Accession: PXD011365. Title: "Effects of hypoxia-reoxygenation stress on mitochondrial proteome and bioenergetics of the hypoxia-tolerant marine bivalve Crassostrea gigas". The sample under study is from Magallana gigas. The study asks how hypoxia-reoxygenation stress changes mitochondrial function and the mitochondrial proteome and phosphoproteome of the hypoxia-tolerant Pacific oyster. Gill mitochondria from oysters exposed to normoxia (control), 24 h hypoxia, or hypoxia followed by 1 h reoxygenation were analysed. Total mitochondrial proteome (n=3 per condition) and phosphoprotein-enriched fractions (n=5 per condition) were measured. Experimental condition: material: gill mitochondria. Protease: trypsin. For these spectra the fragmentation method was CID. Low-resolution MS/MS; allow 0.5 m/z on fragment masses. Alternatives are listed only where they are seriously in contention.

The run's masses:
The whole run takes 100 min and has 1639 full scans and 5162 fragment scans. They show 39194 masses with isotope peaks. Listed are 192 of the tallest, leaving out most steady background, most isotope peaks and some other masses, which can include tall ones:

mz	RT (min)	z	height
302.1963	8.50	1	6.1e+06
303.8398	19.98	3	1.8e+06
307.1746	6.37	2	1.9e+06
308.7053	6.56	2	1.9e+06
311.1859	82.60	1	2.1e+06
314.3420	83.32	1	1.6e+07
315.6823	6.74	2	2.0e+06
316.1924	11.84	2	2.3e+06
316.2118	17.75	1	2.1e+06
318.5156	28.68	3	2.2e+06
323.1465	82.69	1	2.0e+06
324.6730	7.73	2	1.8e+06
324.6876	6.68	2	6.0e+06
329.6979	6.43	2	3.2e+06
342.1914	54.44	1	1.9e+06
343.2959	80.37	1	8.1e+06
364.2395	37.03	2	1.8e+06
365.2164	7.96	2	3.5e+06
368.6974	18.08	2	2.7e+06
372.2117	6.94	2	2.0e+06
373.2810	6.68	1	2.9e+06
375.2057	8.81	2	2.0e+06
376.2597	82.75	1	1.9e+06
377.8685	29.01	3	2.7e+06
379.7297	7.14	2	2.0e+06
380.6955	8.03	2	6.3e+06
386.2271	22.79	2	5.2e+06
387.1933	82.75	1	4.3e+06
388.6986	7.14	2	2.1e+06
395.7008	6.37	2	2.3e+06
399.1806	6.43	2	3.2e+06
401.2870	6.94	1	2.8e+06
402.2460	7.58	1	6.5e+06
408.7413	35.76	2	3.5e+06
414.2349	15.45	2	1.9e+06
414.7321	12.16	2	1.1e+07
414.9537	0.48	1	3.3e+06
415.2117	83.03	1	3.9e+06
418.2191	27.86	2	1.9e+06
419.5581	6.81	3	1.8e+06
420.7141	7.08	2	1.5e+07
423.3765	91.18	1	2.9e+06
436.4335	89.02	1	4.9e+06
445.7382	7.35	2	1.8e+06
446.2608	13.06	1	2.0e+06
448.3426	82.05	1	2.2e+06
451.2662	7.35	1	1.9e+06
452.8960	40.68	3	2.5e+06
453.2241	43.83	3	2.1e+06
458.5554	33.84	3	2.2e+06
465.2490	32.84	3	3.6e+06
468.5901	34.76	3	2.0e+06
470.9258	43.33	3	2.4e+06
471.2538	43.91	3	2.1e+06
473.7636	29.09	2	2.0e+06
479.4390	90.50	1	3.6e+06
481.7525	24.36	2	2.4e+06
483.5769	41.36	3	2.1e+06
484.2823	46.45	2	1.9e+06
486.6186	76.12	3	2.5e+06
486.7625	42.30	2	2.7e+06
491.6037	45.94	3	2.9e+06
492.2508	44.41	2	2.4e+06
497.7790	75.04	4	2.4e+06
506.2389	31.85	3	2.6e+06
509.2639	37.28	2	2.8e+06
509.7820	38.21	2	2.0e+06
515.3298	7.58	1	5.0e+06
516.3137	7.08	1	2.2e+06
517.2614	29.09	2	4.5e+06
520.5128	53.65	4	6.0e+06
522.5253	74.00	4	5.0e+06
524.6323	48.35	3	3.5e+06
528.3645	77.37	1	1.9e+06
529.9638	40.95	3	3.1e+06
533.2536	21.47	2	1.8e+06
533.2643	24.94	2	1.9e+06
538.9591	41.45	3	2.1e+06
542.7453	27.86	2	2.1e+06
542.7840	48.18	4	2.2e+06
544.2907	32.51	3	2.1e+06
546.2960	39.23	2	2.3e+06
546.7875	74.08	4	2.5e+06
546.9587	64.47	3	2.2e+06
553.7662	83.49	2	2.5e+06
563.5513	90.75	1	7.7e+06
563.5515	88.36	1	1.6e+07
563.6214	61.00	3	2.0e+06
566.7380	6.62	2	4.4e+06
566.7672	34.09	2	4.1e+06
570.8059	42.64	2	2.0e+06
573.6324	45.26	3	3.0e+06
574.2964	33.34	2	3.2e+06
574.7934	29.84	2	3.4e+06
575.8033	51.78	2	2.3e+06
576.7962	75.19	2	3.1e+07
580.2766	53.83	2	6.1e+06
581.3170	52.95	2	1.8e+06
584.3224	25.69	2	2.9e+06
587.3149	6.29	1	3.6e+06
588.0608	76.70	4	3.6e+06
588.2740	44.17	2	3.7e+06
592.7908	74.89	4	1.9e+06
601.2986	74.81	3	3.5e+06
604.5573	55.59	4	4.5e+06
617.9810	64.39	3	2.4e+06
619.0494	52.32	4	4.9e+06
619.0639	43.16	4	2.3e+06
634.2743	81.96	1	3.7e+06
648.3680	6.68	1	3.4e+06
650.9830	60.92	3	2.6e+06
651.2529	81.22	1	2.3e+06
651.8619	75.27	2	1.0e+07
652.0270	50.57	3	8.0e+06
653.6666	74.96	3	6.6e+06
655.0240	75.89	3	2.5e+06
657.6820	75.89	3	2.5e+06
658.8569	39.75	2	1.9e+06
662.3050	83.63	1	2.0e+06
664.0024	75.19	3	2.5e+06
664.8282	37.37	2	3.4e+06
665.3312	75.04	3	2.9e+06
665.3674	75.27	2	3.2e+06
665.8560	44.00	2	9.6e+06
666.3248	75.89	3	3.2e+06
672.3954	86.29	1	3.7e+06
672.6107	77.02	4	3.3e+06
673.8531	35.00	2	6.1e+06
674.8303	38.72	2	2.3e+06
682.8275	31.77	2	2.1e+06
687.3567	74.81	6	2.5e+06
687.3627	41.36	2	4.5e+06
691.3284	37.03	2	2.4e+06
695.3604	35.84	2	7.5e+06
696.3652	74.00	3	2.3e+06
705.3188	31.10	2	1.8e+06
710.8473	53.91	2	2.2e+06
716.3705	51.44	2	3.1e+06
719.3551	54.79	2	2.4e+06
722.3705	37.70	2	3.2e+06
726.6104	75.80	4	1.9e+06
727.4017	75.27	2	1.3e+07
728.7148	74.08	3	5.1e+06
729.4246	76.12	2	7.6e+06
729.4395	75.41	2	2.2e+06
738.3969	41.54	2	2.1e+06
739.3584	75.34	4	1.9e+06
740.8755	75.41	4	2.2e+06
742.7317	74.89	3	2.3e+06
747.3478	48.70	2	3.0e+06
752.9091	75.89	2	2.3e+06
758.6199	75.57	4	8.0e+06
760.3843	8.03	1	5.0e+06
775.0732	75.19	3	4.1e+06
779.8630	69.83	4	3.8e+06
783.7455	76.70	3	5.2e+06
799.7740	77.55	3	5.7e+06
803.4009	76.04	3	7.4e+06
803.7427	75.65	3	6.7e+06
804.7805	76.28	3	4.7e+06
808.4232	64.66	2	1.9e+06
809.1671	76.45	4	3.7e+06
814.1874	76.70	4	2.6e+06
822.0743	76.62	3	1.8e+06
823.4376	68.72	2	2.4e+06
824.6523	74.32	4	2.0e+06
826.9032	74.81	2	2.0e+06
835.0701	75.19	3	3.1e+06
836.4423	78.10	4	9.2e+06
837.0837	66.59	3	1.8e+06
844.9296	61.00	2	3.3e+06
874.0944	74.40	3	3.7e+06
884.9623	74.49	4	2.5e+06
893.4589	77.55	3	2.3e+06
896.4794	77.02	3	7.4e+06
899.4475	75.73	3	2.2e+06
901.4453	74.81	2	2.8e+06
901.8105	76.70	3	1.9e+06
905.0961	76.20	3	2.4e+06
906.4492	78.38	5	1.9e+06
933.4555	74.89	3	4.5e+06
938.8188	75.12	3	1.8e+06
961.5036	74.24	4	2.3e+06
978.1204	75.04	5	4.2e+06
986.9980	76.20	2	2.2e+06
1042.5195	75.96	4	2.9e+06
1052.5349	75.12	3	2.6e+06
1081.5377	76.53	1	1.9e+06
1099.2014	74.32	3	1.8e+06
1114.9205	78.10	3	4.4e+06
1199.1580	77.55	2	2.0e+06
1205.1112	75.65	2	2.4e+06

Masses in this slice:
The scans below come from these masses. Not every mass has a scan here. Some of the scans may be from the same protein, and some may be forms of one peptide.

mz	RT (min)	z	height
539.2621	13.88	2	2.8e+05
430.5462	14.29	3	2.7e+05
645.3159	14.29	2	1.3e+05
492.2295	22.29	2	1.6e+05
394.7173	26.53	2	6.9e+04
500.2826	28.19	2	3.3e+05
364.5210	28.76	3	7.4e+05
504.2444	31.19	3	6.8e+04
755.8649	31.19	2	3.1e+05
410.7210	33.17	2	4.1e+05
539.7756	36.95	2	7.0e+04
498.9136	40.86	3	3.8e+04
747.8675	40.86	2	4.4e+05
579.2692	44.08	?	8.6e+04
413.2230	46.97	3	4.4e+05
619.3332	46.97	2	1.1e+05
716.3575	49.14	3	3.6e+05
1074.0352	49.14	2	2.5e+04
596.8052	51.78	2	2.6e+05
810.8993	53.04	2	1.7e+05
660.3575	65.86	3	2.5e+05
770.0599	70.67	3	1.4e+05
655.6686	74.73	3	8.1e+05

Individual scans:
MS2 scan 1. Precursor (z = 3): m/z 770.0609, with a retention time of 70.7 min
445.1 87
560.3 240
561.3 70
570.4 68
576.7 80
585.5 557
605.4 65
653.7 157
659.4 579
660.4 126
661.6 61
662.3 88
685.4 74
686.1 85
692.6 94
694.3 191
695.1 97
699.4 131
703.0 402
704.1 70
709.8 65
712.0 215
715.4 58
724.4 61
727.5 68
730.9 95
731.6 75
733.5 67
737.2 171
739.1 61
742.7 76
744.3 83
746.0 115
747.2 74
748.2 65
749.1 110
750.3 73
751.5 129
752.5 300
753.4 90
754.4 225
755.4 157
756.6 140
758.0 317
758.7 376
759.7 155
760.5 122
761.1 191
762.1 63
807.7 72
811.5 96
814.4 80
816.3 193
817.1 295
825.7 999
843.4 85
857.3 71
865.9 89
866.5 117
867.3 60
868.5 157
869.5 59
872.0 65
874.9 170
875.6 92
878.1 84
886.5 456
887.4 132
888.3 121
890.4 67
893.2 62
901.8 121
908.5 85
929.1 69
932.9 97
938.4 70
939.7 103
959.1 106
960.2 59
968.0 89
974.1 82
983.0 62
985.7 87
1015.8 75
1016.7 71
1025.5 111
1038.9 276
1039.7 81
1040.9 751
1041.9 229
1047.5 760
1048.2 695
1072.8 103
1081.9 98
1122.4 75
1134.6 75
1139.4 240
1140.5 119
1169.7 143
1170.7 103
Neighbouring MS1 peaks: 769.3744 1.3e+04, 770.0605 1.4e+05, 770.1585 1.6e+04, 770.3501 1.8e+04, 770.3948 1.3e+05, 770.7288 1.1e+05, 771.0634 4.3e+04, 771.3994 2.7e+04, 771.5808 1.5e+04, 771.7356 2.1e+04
Candidate: TIFDKWM(ox)SNPSVNLVDANLK (prob. 98%)
Source protein: Aminopeptidase N (A0A8W8MFB7, Magallana gigas)
Assignments:
825.7  b14^2
1047.5  y18^2
659.4  y6
585.5  y11^2
886.5  y8
703.0  b12-H2O^2
560.3  y5
1139.4  b9
712.0  b12^2
874.9  b15^2
868.5  y8-H2O
1169.7  y11
887.4  y8 13C
660.4  y6 13C
1140.5  b9 13C
1025.5  b8
1072.8  y10 or b19-H2O^2
1170.7  y11 13C
968.0  b17^2
662.3  b11^2
985.7  y9
445.1  y4
686.1  y13^2
974.1  y17^2
938.4  b7
561.3  y5 13C
605.4  b5

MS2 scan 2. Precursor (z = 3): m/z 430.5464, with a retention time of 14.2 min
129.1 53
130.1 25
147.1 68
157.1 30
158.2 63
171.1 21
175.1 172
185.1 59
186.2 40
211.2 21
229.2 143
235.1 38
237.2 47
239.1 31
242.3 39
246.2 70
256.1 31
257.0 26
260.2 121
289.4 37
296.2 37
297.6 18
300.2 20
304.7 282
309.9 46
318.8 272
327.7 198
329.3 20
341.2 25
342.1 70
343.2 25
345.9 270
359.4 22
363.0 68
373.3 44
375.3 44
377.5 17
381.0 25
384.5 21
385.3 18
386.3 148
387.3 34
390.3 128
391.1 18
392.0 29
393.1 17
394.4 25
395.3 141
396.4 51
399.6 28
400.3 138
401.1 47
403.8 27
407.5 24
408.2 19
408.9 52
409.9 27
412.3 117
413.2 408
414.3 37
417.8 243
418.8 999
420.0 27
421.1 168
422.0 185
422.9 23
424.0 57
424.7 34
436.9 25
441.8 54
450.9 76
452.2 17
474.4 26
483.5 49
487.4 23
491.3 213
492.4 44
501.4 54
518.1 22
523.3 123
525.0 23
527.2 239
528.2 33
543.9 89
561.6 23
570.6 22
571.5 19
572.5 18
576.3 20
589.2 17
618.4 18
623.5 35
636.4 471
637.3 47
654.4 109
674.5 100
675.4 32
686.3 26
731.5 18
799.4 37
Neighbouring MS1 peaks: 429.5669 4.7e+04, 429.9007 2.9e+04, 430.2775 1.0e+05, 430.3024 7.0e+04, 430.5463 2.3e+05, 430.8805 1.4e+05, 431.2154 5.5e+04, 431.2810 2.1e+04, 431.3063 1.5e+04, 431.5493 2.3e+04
Candidate: ANHEAIYTTNR (prob. 99%)
Source protein: Aminopeptidase N (A0A8W8MFB7, Magallana gigas)
Assignments:
636.4  b6
318.8  b6^2 or y5-H2O^2
491.3  y4
327.7  y5^2
175.1  y1
400.3  b7^2
390.3  y3
523.3  b5
654.4  y5
543.9  y9-H2O^2
492.4  y4 13C
799.4  b7
391.1  y3 13C

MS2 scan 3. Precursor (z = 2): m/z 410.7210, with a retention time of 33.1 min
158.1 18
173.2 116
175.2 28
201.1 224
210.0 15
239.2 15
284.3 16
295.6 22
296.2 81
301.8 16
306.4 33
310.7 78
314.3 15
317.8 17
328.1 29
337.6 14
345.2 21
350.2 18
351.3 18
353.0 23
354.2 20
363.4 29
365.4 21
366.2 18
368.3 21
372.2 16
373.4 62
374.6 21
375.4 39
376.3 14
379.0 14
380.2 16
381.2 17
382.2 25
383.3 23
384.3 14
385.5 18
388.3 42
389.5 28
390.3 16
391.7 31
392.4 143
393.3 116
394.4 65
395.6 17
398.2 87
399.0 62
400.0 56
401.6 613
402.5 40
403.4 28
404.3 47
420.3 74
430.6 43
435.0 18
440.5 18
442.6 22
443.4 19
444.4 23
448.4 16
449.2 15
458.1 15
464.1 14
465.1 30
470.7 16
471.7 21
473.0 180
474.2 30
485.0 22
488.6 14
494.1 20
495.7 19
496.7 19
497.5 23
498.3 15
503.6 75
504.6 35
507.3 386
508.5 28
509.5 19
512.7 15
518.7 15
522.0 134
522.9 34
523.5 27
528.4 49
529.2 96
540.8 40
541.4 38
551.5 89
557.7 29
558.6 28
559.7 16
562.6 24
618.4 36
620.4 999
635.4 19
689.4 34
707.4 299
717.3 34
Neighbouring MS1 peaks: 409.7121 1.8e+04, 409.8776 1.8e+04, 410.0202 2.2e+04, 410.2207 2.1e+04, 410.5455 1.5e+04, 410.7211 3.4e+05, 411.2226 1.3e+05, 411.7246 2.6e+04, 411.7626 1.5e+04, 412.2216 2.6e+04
Candidate: ISLSNMR (prob. 98%)
Source protein: Aminopeptidase N (A0A8W8MFB7, Magallana gigas)
Assignments:
620.4  y5
401.6  p-H2O^2
507.3  y4
707.4  y6
201.1  b2
173.2  a2
296.2  b3-H2O
420.3  y3
689.4  y6-H2O
175.2  y1
508.5  y4 13C

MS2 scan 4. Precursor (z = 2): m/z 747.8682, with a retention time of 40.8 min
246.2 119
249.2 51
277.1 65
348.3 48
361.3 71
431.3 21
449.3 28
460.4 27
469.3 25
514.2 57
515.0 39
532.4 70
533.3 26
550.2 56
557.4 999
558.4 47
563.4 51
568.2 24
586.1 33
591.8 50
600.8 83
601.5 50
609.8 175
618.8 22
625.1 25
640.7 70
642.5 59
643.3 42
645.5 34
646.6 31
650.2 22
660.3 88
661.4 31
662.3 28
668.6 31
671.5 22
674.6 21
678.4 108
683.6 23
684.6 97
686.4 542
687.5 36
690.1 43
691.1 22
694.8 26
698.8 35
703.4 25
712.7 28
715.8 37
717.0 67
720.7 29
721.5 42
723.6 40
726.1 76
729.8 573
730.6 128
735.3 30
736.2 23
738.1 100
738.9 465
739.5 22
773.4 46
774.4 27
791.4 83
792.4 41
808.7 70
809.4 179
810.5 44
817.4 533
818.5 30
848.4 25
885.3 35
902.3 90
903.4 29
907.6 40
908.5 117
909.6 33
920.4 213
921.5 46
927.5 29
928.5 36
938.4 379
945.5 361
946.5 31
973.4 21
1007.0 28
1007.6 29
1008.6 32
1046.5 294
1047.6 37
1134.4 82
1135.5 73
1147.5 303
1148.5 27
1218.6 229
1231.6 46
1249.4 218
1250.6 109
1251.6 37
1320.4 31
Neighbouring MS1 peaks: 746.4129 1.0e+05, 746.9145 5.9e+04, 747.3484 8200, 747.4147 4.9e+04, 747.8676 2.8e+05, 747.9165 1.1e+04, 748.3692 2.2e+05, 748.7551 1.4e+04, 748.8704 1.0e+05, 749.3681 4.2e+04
Candidate: YLATTQMEPVDAR (prob. 99%)
Source protein: Aminopeptidase N (A0A8W8MFB7, Magallana gigas)
Assignments:
557.4  y5
686.4  y6
817.4  y7
738.9  p-H2O^2
938.4  b8
945.5  y8
1147.5  y10
1046.5  y9
1218.6  y11
920.4  b8-H2O
809.4  b7
609.8  y11^2
246.2  y2
678.4  b6
660.3  b6-H2O
600.8  y11-H2O^2
791.4  b7-H2O
361.3  y3
532.4  b5-H2O
277.1  b2
249.2  a2
348.3  b3
558.4  y5 13C
1231.6  b11-H2O
810.5  b7 13C
1047.6  y9 13C
928.5  y8-NH3
687.5  y6 13C
946.5  y8 13C
818.5  y7 13C
927.5  y8-H2O
449.3  b4
1148.5  y10 13C
460.4  y4
533.3  b5-H2O 13C
431.3  b4-H2O

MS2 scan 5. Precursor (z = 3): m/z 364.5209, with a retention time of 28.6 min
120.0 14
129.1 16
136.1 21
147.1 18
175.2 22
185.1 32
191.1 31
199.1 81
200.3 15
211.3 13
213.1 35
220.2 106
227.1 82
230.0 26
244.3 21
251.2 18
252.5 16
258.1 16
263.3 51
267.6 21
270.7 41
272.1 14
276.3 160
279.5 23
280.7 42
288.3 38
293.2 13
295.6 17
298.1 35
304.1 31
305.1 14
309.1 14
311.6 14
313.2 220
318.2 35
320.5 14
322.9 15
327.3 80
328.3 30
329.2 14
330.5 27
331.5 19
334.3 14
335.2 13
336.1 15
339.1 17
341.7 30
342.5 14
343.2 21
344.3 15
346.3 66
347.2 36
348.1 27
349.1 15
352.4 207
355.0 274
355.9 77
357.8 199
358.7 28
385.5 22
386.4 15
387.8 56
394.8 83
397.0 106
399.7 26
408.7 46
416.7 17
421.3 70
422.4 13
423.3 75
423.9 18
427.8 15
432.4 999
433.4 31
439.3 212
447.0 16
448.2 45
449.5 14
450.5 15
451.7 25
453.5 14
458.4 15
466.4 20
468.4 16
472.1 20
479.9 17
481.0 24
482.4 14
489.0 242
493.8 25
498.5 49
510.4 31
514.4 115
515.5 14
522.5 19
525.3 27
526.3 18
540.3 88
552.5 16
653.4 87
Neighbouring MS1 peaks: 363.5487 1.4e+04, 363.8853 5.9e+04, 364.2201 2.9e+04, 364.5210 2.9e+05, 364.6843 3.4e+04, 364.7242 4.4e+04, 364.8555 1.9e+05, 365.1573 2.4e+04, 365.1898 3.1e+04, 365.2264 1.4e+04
Candidate: SSHLDIYTR (prob. 95%)
Source protein: Aminopeptidase N (A0A8W8MFB7, Magallana gigas)
Assignments:
439.3  y3
276.3  y2
220.2  y3^2
540.3  b5
653.4  b6
327.3  b6^2
136.1  imm. Y

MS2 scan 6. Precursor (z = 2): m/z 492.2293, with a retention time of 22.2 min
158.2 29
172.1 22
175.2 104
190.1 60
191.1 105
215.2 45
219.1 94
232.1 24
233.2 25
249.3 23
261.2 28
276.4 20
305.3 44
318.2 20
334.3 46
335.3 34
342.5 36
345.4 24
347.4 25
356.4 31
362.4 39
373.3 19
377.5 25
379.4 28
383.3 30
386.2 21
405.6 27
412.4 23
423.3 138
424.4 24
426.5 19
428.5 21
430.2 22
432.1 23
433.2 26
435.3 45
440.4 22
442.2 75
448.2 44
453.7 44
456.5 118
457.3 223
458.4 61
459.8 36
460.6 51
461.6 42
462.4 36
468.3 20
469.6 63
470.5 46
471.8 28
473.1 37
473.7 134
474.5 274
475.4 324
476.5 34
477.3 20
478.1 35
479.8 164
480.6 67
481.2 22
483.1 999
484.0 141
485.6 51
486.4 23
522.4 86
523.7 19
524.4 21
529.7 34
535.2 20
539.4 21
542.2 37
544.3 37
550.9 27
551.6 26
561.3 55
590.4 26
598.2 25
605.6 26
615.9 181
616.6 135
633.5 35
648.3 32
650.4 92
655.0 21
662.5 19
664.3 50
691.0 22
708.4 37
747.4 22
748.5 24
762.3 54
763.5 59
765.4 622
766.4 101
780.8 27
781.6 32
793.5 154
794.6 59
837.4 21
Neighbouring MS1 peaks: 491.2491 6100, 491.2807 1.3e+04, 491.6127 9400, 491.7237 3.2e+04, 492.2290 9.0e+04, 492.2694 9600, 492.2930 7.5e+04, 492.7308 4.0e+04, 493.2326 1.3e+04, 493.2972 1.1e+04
Candidate: AFDQVM(ox)EK (prob. 99%)
Source protein: Aminopeptidase N (A0A8W8MFB7, Magallana gigas)
Assignments:
483.1  p-H2O^2
765.4  y6
423.3  y3
191.1  a2
766.4  y6 13C
219.1  b2
650.4  y5
522.4  y4
561.3  b5
334.3  b3
708.4  b6
544.3  b5-NH3
424.4  y3 13C
747.4  y6-H2O
837.4  b7

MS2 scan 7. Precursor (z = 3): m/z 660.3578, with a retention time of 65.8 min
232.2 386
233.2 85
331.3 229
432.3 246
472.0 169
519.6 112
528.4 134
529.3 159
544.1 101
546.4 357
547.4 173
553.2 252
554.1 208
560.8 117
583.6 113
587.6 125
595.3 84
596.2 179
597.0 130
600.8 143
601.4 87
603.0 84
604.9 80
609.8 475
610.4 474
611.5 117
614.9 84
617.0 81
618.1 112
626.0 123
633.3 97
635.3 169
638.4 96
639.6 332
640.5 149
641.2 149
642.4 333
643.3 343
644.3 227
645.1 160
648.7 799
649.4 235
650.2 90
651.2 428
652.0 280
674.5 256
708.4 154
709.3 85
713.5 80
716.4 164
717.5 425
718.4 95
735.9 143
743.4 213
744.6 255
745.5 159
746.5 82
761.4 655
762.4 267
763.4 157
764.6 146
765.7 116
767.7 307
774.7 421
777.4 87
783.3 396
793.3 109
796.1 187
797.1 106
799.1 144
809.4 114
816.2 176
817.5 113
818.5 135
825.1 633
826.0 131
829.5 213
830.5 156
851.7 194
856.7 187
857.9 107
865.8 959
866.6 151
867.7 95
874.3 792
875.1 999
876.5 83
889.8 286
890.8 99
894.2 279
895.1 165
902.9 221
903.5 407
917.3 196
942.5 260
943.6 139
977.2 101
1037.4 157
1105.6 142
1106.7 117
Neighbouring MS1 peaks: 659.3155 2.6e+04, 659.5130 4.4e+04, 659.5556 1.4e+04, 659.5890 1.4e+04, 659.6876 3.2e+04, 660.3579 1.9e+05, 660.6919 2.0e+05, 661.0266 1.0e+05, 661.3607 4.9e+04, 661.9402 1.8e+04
Candidate: KQDASSVIIYISQNTVGR (prob. 99%)
Source protein: Aminopeptidase N (A0A8W8MFB7, Magallana gigas)
Assignments:
874.3  b16^2 or y8
761.4  y7
825.1  b15^2
609.8  b11^2
717.5  b13^2
774.7  b14^2
232.2  y2
546.4  y5
762.4  y7 13C
942.5  b9
674.5  y6
432.3  y4
331.3  y3
743.4  y7-H2O
829.5  b8
547.4  y5 13C
472.0  b9^2
716.4  b7
529.3  y5-NH3
1105.6  b10
943.6  b9 13C
1106.7  b10 13C
519.6  y9^2

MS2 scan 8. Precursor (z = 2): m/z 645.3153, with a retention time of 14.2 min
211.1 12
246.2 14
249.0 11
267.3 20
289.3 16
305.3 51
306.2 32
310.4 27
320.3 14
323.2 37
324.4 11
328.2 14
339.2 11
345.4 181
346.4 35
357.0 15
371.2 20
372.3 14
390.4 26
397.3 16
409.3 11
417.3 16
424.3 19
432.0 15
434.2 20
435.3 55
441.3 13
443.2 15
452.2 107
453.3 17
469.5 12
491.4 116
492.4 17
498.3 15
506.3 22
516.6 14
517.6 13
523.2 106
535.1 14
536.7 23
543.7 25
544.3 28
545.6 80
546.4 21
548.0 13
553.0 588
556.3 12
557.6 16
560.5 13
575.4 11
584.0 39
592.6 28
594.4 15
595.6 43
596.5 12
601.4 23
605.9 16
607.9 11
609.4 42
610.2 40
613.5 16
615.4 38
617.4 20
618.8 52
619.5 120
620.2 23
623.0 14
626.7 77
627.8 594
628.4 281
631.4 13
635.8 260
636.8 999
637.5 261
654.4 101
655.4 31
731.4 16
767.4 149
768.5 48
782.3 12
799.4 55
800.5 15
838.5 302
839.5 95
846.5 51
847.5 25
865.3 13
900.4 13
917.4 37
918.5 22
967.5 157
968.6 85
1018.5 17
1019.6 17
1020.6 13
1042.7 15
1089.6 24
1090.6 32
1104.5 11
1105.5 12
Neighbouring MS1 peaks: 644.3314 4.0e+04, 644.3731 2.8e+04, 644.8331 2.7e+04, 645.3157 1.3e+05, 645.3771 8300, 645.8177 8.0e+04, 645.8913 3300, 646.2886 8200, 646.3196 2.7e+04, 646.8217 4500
Same neutral mass as scan 2, at another charge and at about the same time. Recurring here: scan 2's b5, b7, y3, y4 and y5.
Candidate: ANHEAIYTTNR (prob. 99%)
Source protein: Aminopeptidase N (A0A8W8MFB7, Magallana gigas)
Assignments:
553.0  y9^2
838.5  y7
967.5  y8
767.4  y6
491.4  y4
452.2  b4
523.2  b5
654.4  y5
839.5  y7 13C
968.6  y8 13C
435.3  b4-NH3
799.4  b7
305.3  b3-H2O
768.5  y6 13C
323.2  b3
655.4  y5 13C
390.4  y3
506.3  b5-NH3
434.2  b4-H2O
492.4  y4 13C
453.3  b4 13C
800.5  b7 13C

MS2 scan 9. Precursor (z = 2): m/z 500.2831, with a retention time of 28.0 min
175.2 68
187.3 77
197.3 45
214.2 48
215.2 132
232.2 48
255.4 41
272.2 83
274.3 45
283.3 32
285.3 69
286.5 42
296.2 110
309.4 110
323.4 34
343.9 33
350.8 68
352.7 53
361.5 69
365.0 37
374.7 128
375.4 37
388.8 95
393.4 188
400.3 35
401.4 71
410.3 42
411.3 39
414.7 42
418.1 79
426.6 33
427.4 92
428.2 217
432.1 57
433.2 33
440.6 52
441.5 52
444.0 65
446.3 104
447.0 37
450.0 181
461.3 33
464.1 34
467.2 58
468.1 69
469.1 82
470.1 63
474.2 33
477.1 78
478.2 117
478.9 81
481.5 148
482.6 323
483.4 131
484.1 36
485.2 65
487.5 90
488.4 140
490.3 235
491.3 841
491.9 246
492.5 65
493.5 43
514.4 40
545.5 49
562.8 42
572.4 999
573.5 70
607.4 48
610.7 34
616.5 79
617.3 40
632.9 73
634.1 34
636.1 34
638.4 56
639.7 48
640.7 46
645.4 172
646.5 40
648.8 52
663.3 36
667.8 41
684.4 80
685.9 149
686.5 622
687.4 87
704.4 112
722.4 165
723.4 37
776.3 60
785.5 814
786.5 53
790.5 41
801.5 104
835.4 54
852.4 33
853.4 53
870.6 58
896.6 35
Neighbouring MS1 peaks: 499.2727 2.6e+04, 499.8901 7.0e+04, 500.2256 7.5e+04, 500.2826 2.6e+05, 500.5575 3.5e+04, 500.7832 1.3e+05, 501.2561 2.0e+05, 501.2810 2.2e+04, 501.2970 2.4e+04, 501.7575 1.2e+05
Candidate: LTVNPNSVR (prob. 99%)
Source protein: Aminopeptidase N (A0A8W8MFB7, Magallana gigas)
Assignments:
572.4  y5
491.3  p-H2O^2
785.5  y7
686.5  y6
428.2  b4
393.4  y7^2
215.2  b2
296.2  b3-H2O
687.4  y6 13C
187.3  a2
573.5  y5 13C
175.2  y1
786.5  y7 13C
197.3  b2-H2O
410.3  b4-H2O

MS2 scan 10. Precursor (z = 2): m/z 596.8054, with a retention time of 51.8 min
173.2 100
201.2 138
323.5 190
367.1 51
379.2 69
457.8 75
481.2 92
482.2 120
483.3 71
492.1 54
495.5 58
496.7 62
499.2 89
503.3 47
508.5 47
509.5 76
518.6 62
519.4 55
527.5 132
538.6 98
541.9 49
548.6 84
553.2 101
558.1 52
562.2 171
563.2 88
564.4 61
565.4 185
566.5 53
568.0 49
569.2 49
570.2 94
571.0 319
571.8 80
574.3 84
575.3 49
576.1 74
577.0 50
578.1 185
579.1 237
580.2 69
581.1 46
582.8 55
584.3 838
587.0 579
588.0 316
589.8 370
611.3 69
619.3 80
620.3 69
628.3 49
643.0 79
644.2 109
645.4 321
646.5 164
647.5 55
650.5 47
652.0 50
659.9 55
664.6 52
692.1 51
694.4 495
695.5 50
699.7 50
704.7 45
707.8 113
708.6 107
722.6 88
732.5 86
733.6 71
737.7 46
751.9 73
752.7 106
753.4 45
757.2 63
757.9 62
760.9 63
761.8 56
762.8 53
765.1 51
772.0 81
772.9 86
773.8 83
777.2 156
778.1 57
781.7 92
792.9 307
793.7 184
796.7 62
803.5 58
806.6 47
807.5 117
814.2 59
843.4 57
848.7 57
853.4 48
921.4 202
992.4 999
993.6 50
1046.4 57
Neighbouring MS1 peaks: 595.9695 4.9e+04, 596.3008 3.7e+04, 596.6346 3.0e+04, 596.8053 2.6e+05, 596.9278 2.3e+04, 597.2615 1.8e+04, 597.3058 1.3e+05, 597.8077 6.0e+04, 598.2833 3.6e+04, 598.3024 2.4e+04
Candidate: TVANIEWMTK (prob. 99%)
Source protein: Aminopeptidase N (A0A8W8MFB7, Magallana gigas)
Assignments:
992.4  y8
694.4  y5
921.4  y7
565.4  y4
201.2  b2
482.2  b5-NH3
807.5  y6
173.2  a2
499.2  b5
379.2  y3
611.3  b6-NH3
1046.4  b9
566.5  y4 13C
695.5  y5 13C
993.6  y8 13C
628.3  b6

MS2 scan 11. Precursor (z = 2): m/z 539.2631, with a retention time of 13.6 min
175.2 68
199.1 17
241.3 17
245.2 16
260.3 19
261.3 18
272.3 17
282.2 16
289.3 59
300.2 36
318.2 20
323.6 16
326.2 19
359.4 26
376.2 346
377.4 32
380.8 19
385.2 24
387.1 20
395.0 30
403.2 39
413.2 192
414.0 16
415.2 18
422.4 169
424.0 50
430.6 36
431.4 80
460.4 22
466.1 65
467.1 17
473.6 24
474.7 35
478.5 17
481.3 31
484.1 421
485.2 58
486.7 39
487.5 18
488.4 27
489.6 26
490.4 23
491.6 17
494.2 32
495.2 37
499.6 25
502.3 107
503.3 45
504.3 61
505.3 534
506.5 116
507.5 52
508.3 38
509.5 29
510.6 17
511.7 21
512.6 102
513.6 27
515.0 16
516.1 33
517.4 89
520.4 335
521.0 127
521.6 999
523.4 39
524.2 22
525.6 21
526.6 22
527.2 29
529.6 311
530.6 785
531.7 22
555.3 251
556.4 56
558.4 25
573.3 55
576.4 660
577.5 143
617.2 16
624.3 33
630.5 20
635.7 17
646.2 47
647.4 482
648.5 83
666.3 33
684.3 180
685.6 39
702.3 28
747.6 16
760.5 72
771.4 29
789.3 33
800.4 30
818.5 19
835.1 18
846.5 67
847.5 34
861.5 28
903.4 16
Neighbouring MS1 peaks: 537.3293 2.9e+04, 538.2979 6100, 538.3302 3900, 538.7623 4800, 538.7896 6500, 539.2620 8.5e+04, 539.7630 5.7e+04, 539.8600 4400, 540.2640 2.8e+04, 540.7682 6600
Candidate: ESTLAAESNR (prob. 99%)
Source protein: Aminopeptidase N (A0A8W8MFB7, Magallana gigas)
Assignments:
530.6  p-H2O^2
576.4  y5
505.3  y4
647.4  y6
376.2  y3
555.3  b6-H2O
413.2  b4-H2O
684.3  b7-H2O
422.4  y8-H2O^2
577.5  y5 13C
506.5  y4 13C
502.3  b5
648.5  y6 13C
431.4  b4
760.5  y7
175.2  y1
289.3  y2
556.4  b6-H2O 13C
573.3  b6
503.3  b5 13C
403.2  a4
300.2  b3-H2O
789.3  b8
377.4  y3 13C
771.4  b8-H2O
861.5  y8
558.4  y5-H2O

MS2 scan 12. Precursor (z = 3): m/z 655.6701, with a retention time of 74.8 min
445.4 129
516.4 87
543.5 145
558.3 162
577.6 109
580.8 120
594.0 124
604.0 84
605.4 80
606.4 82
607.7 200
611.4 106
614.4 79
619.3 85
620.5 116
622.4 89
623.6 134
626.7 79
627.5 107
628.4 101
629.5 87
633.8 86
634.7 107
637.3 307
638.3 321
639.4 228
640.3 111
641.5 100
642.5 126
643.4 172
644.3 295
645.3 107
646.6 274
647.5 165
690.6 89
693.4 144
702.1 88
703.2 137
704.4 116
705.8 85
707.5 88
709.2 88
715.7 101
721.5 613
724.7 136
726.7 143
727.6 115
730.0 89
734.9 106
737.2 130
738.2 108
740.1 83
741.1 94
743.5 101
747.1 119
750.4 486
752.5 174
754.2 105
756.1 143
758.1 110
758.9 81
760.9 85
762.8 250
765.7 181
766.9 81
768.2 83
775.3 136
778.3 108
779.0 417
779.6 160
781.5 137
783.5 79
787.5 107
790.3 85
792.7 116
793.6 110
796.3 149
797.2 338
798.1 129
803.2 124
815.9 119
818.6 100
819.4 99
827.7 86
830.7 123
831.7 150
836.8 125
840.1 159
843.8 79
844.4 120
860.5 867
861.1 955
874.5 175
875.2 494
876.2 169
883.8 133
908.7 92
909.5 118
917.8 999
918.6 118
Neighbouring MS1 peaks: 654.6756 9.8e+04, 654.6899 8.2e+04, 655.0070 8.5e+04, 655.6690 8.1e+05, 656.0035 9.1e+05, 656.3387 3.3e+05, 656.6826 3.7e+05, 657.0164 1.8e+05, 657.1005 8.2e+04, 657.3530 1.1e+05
Candidate: MNYDLDNWNKLIGQLK (prob. 99%)
Source protein: Aminopeptidase N (A0A8W8MFB7, Magallana gigas)
Assignments:
917.8  y15^2
860.5  y14^2
721.5  y12^2
779.0  y13^2
637.3  b5
558.3  y5
445.4  y4

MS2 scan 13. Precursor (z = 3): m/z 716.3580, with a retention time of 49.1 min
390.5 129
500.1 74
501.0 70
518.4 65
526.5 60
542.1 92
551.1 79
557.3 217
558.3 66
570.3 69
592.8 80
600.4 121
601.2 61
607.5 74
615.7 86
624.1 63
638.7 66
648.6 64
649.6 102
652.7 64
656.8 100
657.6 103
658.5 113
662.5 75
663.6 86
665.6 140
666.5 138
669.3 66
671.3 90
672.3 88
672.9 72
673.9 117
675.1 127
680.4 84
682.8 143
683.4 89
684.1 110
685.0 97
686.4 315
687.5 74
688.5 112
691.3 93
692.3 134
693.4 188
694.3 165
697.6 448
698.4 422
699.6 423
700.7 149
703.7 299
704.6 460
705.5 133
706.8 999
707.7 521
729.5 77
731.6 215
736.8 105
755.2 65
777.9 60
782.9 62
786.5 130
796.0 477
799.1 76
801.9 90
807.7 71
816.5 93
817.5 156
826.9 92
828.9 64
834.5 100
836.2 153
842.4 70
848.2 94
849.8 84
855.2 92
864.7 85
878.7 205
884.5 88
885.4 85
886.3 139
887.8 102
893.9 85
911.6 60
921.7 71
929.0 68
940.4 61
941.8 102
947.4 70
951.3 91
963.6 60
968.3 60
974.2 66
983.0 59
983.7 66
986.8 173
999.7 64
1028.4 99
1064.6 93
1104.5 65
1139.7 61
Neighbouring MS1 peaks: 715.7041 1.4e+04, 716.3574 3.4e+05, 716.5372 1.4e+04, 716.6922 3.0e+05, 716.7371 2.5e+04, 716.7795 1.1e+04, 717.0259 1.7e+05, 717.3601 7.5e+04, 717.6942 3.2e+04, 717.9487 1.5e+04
Compared with scan 4, this peptide measures about 652.33 Da heavier. Recurring here: that scan's y5, y6 and y7.
Candidate: RGDQPVYLATTQMEPVDAR (prob. 98%)
Source protein: Aminopeptidase N (A0A8W8MFB7, Magallana gigas)
Assignments:
796.0  b14^2
686.4  y6
557.3  y5
731.6  b13^2
817.5  y7
816.5  b7
893.9  b16^2
687.5  y6 13C
558.3  y5 13C
911.6  b8-H2O

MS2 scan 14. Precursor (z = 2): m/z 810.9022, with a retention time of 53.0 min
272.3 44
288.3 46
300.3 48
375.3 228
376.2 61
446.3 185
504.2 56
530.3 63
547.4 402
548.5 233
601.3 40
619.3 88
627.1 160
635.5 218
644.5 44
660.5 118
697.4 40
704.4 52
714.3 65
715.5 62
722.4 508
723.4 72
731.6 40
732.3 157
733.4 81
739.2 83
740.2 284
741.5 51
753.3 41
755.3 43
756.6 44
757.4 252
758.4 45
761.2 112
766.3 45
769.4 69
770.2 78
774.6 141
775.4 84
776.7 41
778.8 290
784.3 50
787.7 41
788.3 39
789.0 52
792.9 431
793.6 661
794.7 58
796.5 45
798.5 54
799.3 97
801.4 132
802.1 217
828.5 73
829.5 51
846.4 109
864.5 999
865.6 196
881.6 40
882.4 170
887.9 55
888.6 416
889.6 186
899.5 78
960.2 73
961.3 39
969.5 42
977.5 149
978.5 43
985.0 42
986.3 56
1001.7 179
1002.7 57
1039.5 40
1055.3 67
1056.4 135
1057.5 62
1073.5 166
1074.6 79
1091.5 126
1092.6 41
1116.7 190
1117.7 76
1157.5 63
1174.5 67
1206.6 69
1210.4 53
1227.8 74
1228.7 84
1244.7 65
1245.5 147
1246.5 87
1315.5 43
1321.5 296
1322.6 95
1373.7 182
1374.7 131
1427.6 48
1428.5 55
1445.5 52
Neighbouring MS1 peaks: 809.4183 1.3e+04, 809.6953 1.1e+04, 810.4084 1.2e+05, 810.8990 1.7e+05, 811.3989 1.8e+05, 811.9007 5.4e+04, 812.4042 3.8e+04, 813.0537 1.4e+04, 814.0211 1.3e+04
Candidate: WLDDNIAASSGGSSLK (prob. 90%) or VM(ox)EQDINNLTASIR at M+1 (prob. 5%)
Source protein: Aminopeptidase N (A0A8W8MFB7, Magallana gigas)
Assignments for the leading candidate:
864.5  y10
793.6  y9
722.4  y8
1321.5  y14
740.2  b6-NH3
757.4  b6
635.5  y7
802.1  p-H2O^2
865.6  y10 13C
882.4  b8-NH3
1073.5  b10
627.1  b5-NH3
977.5  y11
1056.4  b10-NH3
1091.5  y12
1322.6  y14 13C
739.2  b6-H2O
899.5  b8
828.5  b7
723.4  y8 13C
1206.6  y13
1057.5  b10-NH3 13C
794.7  y9 13C
704.4  y8-H2O
300.3  b2
758.4  b6 13C
272.3  a2
978.5  y11 13C
969.5  b9-NH3
1092.6  y12 13C
881.6  b8-H2O

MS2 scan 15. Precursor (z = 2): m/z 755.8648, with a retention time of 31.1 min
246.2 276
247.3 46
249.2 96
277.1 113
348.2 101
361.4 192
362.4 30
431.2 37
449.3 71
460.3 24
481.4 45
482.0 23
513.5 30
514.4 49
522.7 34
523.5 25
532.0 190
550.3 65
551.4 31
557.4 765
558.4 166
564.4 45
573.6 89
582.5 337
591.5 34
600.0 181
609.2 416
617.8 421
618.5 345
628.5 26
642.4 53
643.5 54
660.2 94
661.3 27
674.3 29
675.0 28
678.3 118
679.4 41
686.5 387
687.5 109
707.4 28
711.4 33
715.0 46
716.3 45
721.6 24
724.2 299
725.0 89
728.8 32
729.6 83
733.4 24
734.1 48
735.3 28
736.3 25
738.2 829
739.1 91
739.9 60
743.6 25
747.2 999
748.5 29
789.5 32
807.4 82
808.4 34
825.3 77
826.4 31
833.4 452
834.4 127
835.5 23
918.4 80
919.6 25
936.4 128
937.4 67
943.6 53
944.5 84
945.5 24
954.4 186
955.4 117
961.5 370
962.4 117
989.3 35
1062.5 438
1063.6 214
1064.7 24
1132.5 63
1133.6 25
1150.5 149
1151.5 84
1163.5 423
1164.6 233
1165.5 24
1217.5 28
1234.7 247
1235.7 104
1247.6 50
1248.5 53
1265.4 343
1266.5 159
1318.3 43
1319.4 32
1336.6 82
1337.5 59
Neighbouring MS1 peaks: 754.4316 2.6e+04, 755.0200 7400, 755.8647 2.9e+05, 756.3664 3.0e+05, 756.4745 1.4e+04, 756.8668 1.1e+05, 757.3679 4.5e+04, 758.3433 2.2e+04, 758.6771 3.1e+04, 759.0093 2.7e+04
Against scan 4, the neutral mass is about 15.99 Da heavier. The peaks in common include that scan's b3, b4, b6, y2, y3, y4, y5 and y6. Moved by the same mass: scan 4's b7 to 825.3, b8 to 954.4, y7 to 833.4, y8 to 961.5, y9 to 1062.5.
Candidate: YLATTQM(ox)EPVDAR (prob. 99%)
Source protein: Aminopeptidase N (A0A8W8MFB7, Magallana gigas)
Assignments:
747.2  p-H2O^2
557.4  y5
833.4  y7
1062.5  y9
1163.5  y10
617.8  y11^2
686.5  y6
961.5  y8
1265.4  b11
582.5  y10^2
246.2  y2
1234.7  y11
1164.6  y10 13C
1063.6  y9 13C
361.4  y3
532.0  y9^2
954.4  b8
558.4  y5 13C
1266.5  b11 13C
1150.5  b10
936.4  b8-H2O
834.4  y7 13C
678.3  b6
955.4  b8 13C
962.4  y8 13C
277.1  b2
687.5  y6 13C
1235.7  y11 13C
348.2  b3
249.2  a2
660.2  b6-H2O
1151.5  b10 13C
944.5  y8-NH3
1336.6  b12
807.4  b7-H2O
825.3  b7
449.3  b4
550.3  b5
1132.5  b10-H2O
1337.5  b12 13C
1248.5  b11-NH3
1247.6  b11-H2O
679.4  b6 13C
431.2  b4-H2O
551.4  b5 13C
826.4  b7 13C
362.4  y3 13C
945.5  y8-NH3 13C
460.3  y4

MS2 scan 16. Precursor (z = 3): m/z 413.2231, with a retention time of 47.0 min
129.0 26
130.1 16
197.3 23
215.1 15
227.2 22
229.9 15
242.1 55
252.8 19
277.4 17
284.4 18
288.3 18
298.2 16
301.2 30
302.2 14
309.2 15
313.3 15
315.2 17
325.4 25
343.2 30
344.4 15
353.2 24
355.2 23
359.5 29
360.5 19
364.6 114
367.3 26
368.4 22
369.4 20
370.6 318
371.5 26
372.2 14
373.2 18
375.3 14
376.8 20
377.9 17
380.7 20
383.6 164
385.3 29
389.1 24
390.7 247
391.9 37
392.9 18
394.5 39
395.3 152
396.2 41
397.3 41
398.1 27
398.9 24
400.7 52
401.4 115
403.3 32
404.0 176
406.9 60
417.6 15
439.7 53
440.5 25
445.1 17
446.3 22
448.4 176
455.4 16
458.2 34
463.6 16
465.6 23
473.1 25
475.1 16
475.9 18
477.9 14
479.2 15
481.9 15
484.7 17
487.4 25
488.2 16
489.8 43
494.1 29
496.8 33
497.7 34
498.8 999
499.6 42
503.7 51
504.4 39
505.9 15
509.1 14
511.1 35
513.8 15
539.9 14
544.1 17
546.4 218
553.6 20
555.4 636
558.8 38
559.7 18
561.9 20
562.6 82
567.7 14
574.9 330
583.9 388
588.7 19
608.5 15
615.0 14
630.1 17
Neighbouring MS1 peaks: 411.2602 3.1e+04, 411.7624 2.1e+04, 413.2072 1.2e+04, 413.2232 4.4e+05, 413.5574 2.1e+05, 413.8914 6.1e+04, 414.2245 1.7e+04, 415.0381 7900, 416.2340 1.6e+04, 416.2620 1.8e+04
Candidate: AGLTDYLNSKR (prob. 99%)
Source protein: Aminopeptidase N (A0A8W8MFB7, Magallana gigas)
Assignments:
498.8  y8^2
555.4  y9^2
583.9  y10^2
574.9  y10-H2O^2
370.6  y9^3
390.7  y6^2
546.4  y9-H2O^2
448.4  y7^2
242.1  b3
504.4  y4
458.2  b5
343.2  b4
129.0  b2

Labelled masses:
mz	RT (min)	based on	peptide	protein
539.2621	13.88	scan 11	ESTLAAESNR	Aminopeptidase N (A0A8W8MFB7)
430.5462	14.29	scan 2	ANHEAIYTTNR	Aminopeptidase N (A0A8W8MFB7)
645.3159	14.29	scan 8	ANHEAIYTTNR	Aminopeptidase N (A0A8W8MFB7)
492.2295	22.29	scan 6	AFDQVM(ox)EK	Aminopeptidase N (A0A8W8MFB7)
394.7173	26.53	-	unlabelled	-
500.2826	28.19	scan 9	LTVNPNSVR	Aminopeptidase N (A0A8W8MFB7)
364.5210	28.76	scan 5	SSHLDIYTR	Aminopeptidase N (A0A8W8MFB7)
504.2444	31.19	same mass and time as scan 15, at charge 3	YLATTQM(ox)EPVDAR	Aminopeptidase N (A0A8W8MFB7)
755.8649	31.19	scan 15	YLATTQM(ox)EPVDAR	Aminopeptidase N (A0A8W8MFB7)
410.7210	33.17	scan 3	ISLSNMR	Aminopeptidase N (A0A8W8MFB7)
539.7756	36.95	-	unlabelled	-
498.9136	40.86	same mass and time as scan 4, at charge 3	YLATTQMEPVDAR	Aminopeptidase N (A0A8W8MFB7)
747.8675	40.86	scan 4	YLATTQMEPVDAR	Aminopeptidase N (A0A8W8MFB7)
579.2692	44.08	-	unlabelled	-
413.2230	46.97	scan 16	AGLTDYLNSKR	Aminopeptidase N (A0A8W8MFB7)
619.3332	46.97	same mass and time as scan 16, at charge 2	AGLTDYLNSKR	Aminopeptidase N (A0A8W8MFB7)
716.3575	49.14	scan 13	RGDQPVYLATTQMEPVDAR	Aminopeptidase N (A0A8W8MFB7)
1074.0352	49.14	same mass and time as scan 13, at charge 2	RGDQPVYLATTQMEPVDAR	Aminopeptidase N (A0A8W8MFB7)
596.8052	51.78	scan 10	TVANIEWMTK	Aminopeptidase N (A0A8W8MFB7)
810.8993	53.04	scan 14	WLDDNIAASSGGSSLK	Aminopeptidase N (A0A8W8MFB7)
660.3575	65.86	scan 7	KQDASSVIIYISQNTVGR	Aminopeptidase N (A0A8W8MFB7)
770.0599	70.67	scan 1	TIFDKWM(ox)SNPSVNLVDANLK	Aminopeptidase N (A0A8W8MFB7)
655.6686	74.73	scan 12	MNYDLDNWNKLIGQLK	Aminopeptidase N (A0A8W8MFB7)

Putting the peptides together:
- Scans 1, 2, 3, 4, 5, 6, 7, 8, 9, 10, 11, 12, 13, 14, 15 and 16: 14 peptides of Aminopeptidase N (A0A8W8MFB7, Magallana gigas). These scans cover residues 1869-1886, 1894-1909, 1964-1972, 2034-2052, 2078-2084, 2324-2334, 2466-2492, 2574-2582, 2603-2622, 2647-2656 and 2685-2702 of its 3686 residues.